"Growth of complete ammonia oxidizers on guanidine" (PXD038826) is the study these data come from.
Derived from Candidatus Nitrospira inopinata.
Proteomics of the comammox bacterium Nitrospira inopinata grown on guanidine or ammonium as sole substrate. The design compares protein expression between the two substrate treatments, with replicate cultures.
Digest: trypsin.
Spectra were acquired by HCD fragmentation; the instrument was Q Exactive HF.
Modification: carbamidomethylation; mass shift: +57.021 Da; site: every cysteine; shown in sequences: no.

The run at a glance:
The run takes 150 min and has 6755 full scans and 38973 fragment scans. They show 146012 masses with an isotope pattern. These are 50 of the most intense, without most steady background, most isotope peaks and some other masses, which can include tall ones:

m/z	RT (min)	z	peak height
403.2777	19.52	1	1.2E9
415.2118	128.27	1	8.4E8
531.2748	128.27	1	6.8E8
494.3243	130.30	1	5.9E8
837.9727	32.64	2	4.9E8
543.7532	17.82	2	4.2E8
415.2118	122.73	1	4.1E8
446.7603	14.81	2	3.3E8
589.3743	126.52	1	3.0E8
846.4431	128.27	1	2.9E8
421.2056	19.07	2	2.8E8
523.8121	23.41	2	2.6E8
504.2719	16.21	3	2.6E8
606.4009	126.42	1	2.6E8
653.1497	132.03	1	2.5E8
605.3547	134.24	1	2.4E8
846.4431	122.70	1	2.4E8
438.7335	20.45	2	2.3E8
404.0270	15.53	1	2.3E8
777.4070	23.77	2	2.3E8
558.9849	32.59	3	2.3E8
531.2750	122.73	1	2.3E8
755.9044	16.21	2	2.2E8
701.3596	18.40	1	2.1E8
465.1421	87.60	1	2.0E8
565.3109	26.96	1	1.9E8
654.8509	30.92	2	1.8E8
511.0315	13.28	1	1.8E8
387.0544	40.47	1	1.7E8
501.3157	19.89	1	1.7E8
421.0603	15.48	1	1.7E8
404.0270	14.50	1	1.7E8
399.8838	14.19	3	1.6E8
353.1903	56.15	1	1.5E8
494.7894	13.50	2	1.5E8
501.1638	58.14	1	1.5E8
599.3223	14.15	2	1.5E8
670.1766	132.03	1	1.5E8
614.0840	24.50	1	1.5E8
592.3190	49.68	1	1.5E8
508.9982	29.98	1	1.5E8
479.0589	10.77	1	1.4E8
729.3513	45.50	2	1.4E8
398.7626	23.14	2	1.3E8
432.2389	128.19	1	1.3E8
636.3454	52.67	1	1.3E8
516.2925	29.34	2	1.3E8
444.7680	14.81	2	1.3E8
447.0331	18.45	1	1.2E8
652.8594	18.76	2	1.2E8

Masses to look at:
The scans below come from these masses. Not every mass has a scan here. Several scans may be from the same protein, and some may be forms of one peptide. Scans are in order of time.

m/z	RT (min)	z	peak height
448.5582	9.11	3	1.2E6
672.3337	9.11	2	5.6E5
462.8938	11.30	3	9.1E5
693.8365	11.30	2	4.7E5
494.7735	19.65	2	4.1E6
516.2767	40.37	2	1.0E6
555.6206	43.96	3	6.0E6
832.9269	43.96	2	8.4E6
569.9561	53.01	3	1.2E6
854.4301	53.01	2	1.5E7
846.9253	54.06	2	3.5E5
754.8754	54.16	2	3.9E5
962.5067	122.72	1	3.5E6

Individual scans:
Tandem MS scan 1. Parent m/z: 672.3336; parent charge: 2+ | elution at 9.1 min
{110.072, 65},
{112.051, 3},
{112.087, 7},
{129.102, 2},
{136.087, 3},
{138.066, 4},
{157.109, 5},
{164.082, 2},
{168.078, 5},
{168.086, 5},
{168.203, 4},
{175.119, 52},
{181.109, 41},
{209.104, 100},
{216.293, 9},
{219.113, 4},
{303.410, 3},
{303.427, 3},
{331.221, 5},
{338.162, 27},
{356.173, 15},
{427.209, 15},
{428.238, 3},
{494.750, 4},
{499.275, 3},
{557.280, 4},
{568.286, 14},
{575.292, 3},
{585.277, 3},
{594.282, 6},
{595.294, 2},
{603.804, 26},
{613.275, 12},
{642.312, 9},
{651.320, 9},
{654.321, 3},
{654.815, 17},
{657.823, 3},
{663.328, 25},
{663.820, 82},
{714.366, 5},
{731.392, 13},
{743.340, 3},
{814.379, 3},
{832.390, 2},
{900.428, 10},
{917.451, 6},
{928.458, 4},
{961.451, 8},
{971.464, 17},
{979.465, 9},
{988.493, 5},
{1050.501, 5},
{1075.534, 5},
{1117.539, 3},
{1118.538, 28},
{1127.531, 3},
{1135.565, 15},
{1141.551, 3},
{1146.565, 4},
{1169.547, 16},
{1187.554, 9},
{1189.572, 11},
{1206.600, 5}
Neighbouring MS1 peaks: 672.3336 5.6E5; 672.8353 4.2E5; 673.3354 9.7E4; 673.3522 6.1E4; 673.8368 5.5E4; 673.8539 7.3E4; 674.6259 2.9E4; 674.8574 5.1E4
Matched peaks: 175.119 y1+; 331.221 y2+; 731.392 y6+; 917.451 y8+; 988.493 y9+; 494.750 y9++; 1135.565 y10+; 568.286 y10++; 1206.600 y11+; 603.804 y11++; 209.104 b2+; 356.173 b3+; 427.209 b4+; 613.275 b6+; 1169.547 b11+; 585.277 b11++; 157.109 y1-H2O+; 428.238 y3-NH3+; 499.275 y4-NH3+; 714.366 y6-NH3+; 900.428 y8-NH3+; 971.464 y9-NH3+; 1118.538 y10-NH3+; 1189.572 y11-NH3+; 595.294 y11-NH3++; 338.162 b3-H2O+; 181.109 a2+; 1141.551 a11+; 663.328 precursor-H2O++; 663.820 precursor-NH3++; 219.113 int AF; 110.072 imm H; 112.087 imm R-NH3
Peptide call: HAFAGESQANRR
Certainty: 99%
Protein: Rubrerythrin (rbr, A0A0S4KSY1, Candidatus Nitrospira)

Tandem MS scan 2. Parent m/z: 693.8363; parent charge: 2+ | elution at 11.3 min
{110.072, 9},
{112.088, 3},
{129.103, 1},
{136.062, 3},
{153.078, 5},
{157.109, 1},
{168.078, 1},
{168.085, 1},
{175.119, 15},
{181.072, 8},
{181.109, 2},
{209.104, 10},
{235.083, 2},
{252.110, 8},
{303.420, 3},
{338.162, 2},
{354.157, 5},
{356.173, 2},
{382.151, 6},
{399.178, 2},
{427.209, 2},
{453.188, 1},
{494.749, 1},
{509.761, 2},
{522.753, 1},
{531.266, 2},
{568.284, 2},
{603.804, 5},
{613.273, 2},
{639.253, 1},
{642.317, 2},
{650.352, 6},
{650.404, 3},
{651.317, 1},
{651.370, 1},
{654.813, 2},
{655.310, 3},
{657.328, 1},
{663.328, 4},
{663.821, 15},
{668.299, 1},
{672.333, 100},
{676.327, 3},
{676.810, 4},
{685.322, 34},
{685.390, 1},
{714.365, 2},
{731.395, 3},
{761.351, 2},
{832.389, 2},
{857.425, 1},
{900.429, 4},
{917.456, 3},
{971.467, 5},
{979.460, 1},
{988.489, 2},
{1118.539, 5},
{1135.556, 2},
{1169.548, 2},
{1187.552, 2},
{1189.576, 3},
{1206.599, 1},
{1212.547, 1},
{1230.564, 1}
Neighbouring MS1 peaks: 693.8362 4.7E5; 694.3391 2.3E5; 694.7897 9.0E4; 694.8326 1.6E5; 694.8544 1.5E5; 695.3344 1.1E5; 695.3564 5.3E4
Compared with scan 1, this peptide measures about 43.01 Da heavier. Recurring here: scan 1's y6+, y8+, y9+, y9++, y10+, y10++, y11+ and y11++. Moved by the same mass: scan 1's b2+ to 252.110, b3+ to 399.178, b11+ to 1212.547.
Matched peaks: 175.119 y1+; 731.395 y6+; 917.456 y8+; 988.489 y9+; 494.749 y9++; 1135.556 y10+; 568.284 y10++; 1206.599 y11+; 603.804 y11++; 181.072 b1+; 252.110 b2+; 399.178 b3+; 1212.547 b11+; 157.109 y1-H2O+; 714.365 y6-NH3+; 900.429 y8-NH3+; 971.467 y9-NH3+; 1118.539 y10-NH3+; 1189.576 y11-NH3+; 153.078 a1+; 685.322 precursor-NH3++; 110.072 imm H; 112.088 imm R-NH3
Peptide call: (carb)-HAFAGESQANRR
Certainty: 90%
Protein: Rubrerythrin (rbr, A0A0S4KSY1, Candidatus Nitrospira)

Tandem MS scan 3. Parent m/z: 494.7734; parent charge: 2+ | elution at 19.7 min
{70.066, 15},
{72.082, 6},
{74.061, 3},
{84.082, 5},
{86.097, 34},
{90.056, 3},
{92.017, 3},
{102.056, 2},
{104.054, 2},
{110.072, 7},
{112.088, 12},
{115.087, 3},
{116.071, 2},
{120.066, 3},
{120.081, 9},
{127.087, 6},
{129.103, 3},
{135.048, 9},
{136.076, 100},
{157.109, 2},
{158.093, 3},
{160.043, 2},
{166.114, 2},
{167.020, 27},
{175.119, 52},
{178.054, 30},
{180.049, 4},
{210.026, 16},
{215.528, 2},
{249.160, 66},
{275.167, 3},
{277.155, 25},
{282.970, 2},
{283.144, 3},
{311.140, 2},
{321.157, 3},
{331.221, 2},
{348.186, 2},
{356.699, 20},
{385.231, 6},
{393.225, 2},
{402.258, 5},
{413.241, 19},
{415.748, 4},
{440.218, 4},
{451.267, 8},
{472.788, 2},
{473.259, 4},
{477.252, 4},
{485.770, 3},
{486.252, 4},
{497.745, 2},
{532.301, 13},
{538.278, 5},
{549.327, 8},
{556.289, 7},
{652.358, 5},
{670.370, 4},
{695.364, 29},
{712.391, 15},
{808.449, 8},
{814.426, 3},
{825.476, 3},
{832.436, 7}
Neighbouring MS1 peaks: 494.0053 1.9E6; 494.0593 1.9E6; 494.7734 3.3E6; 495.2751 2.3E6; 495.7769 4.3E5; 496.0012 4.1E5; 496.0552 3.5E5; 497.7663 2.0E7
Matched peaks: 175.119 y1+; 331.221 y2+; 402.258 y3+; 549.327 y4+; 275.167 y4++; 712.391 y5+; 356.699 y5++; 825.476 y6+; 413.241 y6++; 277.155 b2+; 440.218 b3+; 814.426 b6+; 157.109 y1-H2O+; 158.093 y1-NH3+; 385.231 y3-NH3+; 532.301 y4-NH3+; 695.364 y5-NH3+; 348.186 y5-NH3++; 808.449 y6-NH3+; 249.160 a2+; 485.770 precursor-H2O++; 283.144 int YF-CO; 311.140 int YF; 538.278 int YFAR; 86.097 imm L/I; 112.088 imm R-NH3; 120.081 imm F; 136.076 imm Y
Peptide call: YLYFARR
Certainty: 90%
Protein: Rubrerythrin (rbr, A0A0S4KSY1, Candidatus Nitrospira)

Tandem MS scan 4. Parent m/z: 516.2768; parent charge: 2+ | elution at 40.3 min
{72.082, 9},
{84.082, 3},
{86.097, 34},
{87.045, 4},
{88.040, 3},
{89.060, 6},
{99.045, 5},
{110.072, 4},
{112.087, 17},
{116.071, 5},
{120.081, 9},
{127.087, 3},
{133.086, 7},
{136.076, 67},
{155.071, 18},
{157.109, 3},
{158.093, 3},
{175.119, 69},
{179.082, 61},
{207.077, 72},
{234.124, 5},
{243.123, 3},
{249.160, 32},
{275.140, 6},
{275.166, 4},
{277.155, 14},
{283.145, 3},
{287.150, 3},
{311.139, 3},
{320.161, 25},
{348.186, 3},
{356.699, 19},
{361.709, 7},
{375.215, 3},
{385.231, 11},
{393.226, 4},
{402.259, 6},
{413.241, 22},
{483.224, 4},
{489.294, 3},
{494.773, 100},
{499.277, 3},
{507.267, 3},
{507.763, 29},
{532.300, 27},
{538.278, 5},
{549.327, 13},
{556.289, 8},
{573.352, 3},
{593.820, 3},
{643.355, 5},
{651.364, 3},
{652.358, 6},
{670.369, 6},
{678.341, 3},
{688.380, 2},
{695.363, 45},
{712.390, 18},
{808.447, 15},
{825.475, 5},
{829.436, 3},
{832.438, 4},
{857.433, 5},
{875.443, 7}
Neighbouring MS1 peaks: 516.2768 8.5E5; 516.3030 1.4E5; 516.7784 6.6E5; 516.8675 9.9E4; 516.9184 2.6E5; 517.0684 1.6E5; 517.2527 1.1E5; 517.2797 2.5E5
Relative to scan 3, this peptide measures about 43.01 Da heavier. The peaks in common include that scan's y1+, y3+, y4+, y4++, y5+, y5++, y6+ and y6++. Shifted by that mass: that scan's b2+ to 320.161, b3+ to 483.224, b6+ to 857.433.
Matched peaks: 175.119 y1+; 402.259 y3+; 549.327 y4+; 275.166 y4++; 712.390 y5+; 356.699 y5++; 825.475 y6+; 413.241 y6++; 207.077 b1+; 320.161 b2+; 483.224 b3+; 857.433 b6+; 157.109 y1-H2O+; 158.093 y1-NH3+; 385.231 y3-NH3+; 532.300 y4-NH3+; 695.363 y5-NH3+; 348.186 y5-NH3++; 808.447 y6-NH3+; 179.082 a1+; 829.436 a6+; 507.267 precursor-H2O++; 507.763 precursor-NH3++; 249.160 int LY-CO; 277.155 int LY; 283.145 int YF-CO; 311.139 int YF; 375.215 int FAR; 538.278 int YFAR; 86.097 imm L/I; 112.087 imm R-NH3; 120.081 imm F; 136.076 imm Y
Peptide call: (carb)-YLYFARR
Certainty: 90%
Protein: Rubrerythrin (rbr, A0A0S4KSY1, Candidatus Nitrospira)

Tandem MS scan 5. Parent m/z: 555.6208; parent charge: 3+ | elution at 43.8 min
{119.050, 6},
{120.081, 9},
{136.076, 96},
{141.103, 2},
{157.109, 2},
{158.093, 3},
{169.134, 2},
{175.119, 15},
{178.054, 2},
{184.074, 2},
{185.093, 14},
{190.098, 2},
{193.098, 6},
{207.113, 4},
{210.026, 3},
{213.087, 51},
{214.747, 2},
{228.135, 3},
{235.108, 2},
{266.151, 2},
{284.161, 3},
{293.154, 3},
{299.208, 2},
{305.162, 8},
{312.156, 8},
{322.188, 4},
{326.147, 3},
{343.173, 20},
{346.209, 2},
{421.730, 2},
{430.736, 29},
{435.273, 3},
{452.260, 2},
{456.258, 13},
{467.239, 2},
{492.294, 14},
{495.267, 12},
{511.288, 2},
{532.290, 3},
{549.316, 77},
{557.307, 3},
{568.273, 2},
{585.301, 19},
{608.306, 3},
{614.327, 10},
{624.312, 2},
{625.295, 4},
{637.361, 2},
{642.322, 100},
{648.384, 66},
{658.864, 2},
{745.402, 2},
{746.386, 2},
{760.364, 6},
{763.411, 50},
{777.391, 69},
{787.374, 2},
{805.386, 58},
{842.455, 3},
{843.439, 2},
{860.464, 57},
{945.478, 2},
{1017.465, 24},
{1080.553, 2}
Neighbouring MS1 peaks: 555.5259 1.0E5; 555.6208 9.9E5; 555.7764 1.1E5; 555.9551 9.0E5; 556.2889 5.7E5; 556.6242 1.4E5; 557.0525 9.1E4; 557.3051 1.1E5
Matched peaks: 175.119 y1+; 322.188 y2+; 435.273 y3+; 492.294 y4+; 549.316 y5+; 648.384 y6+; 763.411 y7+; 860.464 y8+; 430.736 y8++; 1080.553 y10+; 343.173 b3+; 456.258 b4+; 585.301 b5+; 293.154 b5++; 642.322 b6+; 805.386 b7+; 1017.465 b9+; 157.109 y1-H2O+; 158.093 y1-NH3+; 305.162 y2-NH3+; 532.290 y5-NH3+; 745.402 y7-H2O+; 746.386 y7-NH3+; 842.455 y8-H2O+; 843.439 y8-NH3+; 421.730 y8-H2O++; 326.147 b3-NH3+; 568.273 b5-NH3+; 624.312 b6-H2O+; 625.295 b6-NH3+; 787.374 b7-H2O+; 557.307 a5+; 614.327 a6+; 777.391 a7+; 185.093 int PD-CO; 213.087 int PD; 228.135 int GGL; 312.156 int PDV; 120.081 imm F; 136.076 imm Y
Peptide call: RADIEGYPDVGGLFR
Certainty: 99%
Protein: Rubrerythrin (rbr, A0A0S4KSY1, Candidatus Nitrospira)

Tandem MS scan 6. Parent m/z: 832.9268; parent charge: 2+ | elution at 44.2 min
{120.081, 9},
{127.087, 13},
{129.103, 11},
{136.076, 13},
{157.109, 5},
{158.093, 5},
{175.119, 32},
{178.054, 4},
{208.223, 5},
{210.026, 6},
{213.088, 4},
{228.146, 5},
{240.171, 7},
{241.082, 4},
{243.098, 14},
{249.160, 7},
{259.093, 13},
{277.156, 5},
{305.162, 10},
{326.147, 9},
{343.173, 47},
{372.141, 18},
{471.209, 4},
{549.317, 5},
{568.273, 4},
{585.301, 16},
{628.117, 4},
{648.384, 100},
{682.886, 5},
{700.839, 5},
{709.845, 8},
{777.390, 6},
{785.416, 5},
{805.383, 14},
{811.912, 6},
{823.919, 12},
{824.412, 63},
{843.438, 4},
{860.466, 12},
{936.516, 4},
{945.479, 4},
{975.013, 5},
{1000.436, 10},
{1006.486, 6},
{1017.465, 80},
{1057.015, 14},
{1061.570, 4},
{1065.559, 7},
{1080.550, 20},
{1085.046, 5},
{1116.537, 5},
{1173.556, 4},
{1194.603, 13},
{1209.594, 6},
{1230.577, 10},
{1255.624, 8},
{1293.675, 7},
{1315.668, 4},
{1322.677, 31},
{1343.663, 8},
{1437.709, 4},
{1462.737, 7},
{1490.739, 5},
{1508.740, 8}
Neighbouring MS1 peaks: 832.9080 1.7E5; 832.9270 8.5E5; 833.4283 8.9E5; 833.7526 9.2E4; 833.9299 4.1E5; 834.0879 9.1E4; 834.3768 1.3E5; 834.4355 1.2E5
Same neutral mass as scan 5, in a different charge state and at about the same time. Recurring here: that scan's b5+, b7+, b9+, y1+, y5+, y6+, y8+ and y10+.
Matched peaks: 175.119 y1+; 549.317 y5+; 648.384 y6+; 860.466 y8+; 1080.550 y10+; 1209.594 y11+; 1322.677 y12+; 1437.709 y13+; 1508.740 y14+; 228.146 b2+; 343.173 b3+; 585.301 b5+; 805.383 b7+; 1017.465 b9+; 1116.537 b10+; 1173.556 b11+; 1230.577 b12+; 1343.663 b13+; 1490.739 b14+; 157.109 y1-H2O+; 158.093 y1-NH3+; 305.162 y2-NH3+; 843.438 y8-NH3+; 326.147 b3-NH3+; 568.273 b5-NH3+; 1000.436 b9-NH3+; 777.390 a7+; 1315.668 a13+; 1462.737 a14+; 823.919 precursor-H2O++; 824.412 precursor-NH3++; 213.088 int PD; 120.081 imm F; 136.076 imm Y
Peptide call: RADIEGYPDVGGLFR
Certainty: 99%
Protein: Rubrerythrin (rbr, A0A0S4KSY1, Candidatus Nitrospira)

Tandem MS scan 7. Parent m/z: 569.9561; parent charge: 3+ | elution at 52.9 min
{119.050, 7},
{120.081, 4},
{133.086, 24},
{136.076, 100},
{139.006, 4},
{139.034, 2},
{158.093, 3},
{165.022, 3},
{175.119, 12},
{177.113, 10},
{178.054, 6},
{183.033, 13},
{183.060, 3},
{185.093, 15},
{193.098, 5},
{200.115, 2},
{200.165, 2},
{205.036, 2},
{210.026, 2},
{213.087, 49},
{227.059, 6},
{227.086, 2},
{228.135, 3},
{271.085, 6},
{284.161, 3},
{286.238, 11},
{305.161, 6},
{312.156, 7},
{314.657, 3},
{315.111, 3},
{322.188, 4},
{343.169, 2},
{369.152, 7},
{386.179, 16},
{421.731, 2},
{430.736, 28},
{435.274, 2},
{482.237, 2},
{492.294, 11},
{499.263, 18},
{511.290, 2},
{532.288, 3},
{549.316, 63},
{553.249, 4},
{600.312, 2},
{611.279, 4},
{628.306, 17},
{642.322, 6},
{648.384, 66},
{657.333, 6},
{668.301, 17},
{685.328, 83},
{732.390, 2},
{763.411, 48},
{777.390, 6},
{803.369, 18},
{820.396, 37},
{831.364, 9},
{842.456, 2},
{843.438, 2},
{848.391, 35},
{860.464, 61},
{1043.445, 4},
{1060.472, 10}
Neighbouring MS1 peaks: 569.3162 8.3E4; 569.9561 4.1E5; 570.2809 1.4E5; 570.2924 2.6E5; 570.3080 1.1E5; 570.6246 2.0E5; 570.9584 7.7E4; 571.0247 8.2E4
Relative to scan 5, this peptide measures about 43.01 Da heavier. Recurring here: scan 5's y2+, y3+, y4+, y5+, y6+, y7+, y8+ and y8++. Shifted by that mass, divided by the ion's charge: scan 5's b3+ to 386.179, b4+ to 499.263, b5+ to 628.306, b5++ to 314.657, b6+ to 685.328.
Matched peaks: 175.119 y1+; 322.188 y2+; 435.274 y3+; 492.294 y4+; 549.316 y5+; 648.384 y6+; 763.411 y7+; 860.464 y8+; 430.736 y8++; 200.115 b1+; 386.179 b3+; 499.263 b4+; 628.306 b5+; 314.657 b5++; 685.328 b6+; 343.169 b6++; 848.391 b7+; 1060.472 b9+; 158.093 y1-NH3+; 305.161 y2-NH3+; 532.288 y5-NH3+; 842.456 y8-H2O+; 843.438 y8-NH3+; 421.731 y8-H2O++; 369.152 b3-NH3+; 482.237 b4-NH3+; 611.279 b5-NH3+; 668.301 b6-NH3+; 831.364 b7-NH3+; 1043.445 b9-NH3+; 600.312 a5+; 657.333 a6+; 820.396 a7+; 185.093 int PD-CO; 213.087 int PD; 228.135 int GGL; 312.156 int PDV; 120.081 imm F; 136.076 imm Y
Peptide call: (carb)-RADIEGYPDVGGLFR
Certainty: 85%
Other candidates: none of these 15%
Protein: Rubrerythrin (rbr, A0A0S4KSY1, Candidatus Nitrospira)

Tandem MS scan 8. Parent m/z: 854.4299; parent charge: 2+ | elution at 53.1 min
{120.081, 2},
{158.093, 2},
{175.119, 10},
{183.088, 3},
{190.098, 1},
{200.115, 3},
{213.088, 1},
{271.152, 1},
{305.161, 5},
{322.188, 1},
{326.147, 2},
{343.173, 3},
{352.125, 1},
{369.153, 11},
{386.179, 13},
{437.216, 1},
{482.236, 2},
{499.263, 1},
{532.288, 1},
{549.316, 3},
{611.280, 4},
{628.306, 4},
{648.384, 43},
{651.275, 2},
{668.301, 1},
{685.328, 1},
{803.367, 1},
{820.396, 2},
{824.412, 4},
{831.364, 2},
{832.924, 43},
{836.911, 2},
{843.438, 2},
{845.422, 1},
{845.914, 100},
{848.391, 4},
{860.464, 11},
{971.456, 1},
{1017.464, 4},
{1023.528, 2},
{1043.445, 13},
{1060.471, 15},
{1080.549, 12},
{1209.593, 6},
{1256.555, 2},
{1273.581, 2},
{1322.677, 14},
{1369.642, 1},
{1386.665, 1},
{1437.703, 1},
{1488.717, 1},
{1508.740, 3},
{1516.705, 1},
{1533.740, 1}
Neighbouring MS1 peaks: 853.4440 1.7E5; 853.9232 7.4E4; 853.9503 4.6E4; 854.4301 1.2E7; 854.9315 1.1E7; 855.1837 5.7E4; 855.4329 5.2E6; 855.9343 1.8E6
Same neutral mass as scan 7, at another charge and at about the same time. The peaks in common include that scan's b6+, b7+, b9+, y1+, y2+, y5+, y6+ and y8+.
Matched peaks: 175.119 y1+; 322.188 y2+; 549.316 y5+; 648.384 y6+; 860.464 y8+; 1023.528 y9+; 1080.549 y10+; 1209.593 y11+; 1322.677 y12+; 1437.703 y13+; 1508.740 y14+; 200.115 b1+; 271.152 b2+; 386.179 b3+; 499.263 b4+; 628.306 b5+; 685.328 b6+; 848.391 b7+; 1060.471 b9+; 1273.581 b12+; 1386.665 b13+; 1533.740 b14+; 158.093 y1-NH3+; 305.161 y2-NH3+; 532.288 y5-NH3+; 843.438 y8-NH3+; 369.153 b3-NH3+; 482.236 b4-NH3+; 611.280 b5-NH3+; 668.301 b6-NH3+; 831.364 b7-NH3+; 1043.445 b9-NH3+; 1256.555 b12-NH3+; 1369.642 b13-NH3+; 1516.705 b14-NH3+; 820.396 a7+; 845.422 precursor-H2O++; 845.914 precursor-NH3++; 213.088 int PD; 120.081 imm F
Peptide call: (carb)-RADIEGYPDVGGLFR
Certainty: 85%
Other candidates: none of these 15%
Protein: Rubrerythrin (rbr, A0A0S4KSY1, Candidatus Nitrospira)

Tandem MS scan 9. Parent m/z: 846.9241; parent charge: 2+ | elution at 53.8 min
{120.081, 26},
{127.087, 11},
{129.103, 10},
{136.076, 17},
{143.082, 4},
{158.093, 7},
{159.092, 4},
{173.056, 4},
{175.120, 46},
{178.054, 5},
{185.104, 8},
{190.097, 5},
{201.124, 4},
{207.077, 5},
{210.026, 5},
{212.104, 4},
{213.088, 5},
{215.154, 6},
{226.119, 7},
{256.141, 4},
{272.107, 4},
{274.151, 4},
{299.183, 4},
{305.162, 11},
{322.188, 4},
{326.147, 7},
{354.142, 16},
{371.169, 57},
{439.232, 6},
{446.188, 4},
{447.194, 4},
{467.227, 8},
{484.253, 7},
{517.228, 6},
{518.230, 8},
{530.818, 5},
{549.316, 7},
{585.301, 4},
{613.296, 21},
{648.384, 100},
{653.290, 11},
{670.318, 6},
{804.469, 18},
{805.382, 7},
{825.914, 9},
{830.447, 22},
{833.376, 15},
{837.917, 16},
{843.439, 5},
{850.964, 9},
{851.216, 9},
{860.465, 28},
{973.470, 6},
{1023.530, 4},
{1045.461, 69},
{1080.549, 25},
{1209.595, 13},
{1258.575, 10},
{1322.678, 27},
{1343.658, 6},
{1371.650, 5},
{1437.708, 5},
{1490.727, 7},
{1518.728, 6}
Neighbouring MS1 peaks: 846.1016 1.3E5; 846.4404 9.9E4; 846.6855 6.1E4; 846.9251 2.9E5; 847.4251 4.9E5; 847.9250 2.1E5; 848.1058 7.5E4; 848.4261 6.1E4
Compared with scan 5, the neutral mass is about 27.99 Da heavier. Recurring here: scan 5's y1+, y2+, y5+, y6+, y8+ and y10+. Shifted by that mass: that scan's b3+ to 371.169, b4+ to 484.253, b5+ to 613.296, b6+ to 670.318, b7+ to 833.376.
Matched peaks: 175.120 y1+; 322.188 y2+; 549.316 y5+; 648.384 y6+; 860.465 y8+; 1023.530 y9+; 1080.549 y10+; 1209.595 y11+; 1322.678 y12+; 1437.708 y13+; 185.104 b1+; 256.141 b2+; 371.169 b3+; 484.253 b4+; 613.296 b5+; 670.318 b6+; 833.376 b7+; 1045.461 b9+; 1258.575 b12+; 1371.650 b13+; 1518.728 b14+; 158.093 y1-NH3+; 305.162 y2-NH3+; 843.439 y8-NH3+; 1490.727 y14-H2O+; 354.142 b3-NH3+; 467.227 b4-NH3+; 653.290 b6-NH3+; 585.301 a5+; 805.382 a7+; 1343.658 a13+; 837.917 precursor-H2O++; 213.088 int PD; 120.081 imm F; 136.076 imm Y
Peptide call: (fo)-RADIEGYPDVGGLFR
Certainty: 85%
Other candidates: none of these 15%
Protein: Rubrerythrin (rbr, A0A0S4KSY1, Candidatus Nitrospira)

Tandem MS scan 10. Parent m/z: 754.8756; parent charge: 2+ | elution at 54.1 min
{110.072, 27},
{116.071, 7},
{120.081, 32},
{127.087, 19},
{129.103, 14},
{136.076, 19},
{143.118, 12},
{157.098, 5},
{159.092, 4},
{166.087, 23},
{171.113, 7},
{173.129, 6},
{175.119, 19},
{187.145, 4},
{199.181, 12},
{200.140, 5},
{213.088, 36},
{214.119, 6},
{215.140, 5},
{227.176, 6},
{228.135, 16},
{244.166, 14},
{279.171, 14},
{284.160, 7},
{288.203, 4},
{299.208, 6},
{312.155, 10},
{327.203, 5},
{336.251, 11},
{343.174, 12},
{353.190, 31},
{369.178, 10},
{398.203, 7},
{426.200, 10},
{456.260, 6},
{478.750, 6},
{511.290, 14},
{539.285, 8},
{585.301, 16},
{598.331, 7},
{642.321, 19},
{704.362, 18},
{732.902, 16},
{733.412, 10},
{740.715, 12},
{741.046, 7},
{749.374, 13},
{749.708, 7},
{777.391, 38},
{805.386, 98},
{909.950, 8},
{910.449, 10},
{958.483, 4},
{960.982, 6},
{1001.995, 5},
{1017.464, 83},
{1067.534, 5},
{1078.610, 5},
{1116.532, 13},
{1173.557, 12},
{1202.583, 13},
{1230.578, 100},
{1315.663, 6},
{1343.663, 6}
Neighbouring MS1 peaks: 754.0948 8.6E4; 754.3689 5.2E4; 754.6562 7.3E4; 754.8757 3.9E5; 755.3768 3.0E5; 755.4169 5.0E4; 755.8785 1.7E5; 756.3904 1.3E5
Against scan 6, this peptide measures about 156.10 Da lighter. The peaks in common include that scan's b3+, b5+, b7+, b9+, b10+, b11+, b12+ and b13+. Moved by the same mass: that scan's y8+ to 704.362 (y7+ here).
Matched peaks: 166.087 y1+; 279.171 y2+; 704.362 y7+; 343.174 b3+; 456.260 b4+; 585.301 b5+; 642.321 b6+; 805.386 b7+; 1017.464 b9+; 1116.532 b10+; 1173.557 b11+; 1230.578 b12+; 1343.663 b13+; 777.391 a7+; 1202.583 a12+; 1315.663 a13+; 129.103 int VG-CO; 143.118 int GL-CO; 157.098 int VG; 171.113 int GL; 213.088 int PD; 214.119 int VGG; 228.135 int GGL; 312.155 int PDV; 327.203 int VGGL; 369.178 int PDVG; 426.200 int PDVGG; 539.285 int PDVGGL; 120.081 imm F; 136.076 imm Y
Peptide call: RADIEGYPDVGGLF
Certainty: 99%
Protein: Rubrerythrin (rbr, A0A0S4KSY1, Candidatus Nitrospira)

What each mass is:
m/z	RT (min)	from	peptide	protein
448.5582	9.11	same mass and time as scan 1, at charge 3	HAFAGESQANRR	rbr
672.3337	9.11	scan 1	HAFAGESQANRR	rbr
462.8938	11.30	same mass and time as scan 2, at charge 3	(carb)-HAFAGESQANRR	rbr
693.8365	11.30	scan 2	(carb)-HAFAGESQANRR	rbr
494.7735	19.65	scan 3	YLYFARR	rbr
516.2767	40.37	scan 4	(carb)-YLYFARR	rbr
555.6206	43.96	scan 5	RADIEGYPDVGGLFR	rbr
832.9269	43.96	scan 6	RADIEGYPDVGGLFR	rbr
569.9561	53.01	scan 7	(carb)-RADIEGYPDVGGLFR	rbr
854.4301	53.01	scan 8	(carb)-RADIEGYPDVGGLFR	rbr
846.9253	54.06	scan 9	(fo)-RADIEGYPDVGGLFR	rbr
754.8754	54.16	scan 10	RADIEGYPDVGGLF	rbr
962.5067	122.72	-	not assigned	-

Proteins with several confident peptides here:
- Scans 1, 2, 3, 4, 5, 6, 7, 8, 9 and 10: 4 peptides of Rubrerythrin (rbr, A0A0S4KSY1, Candidatus Nitrospira). These scans cover residues 16-48 of its 140 residues.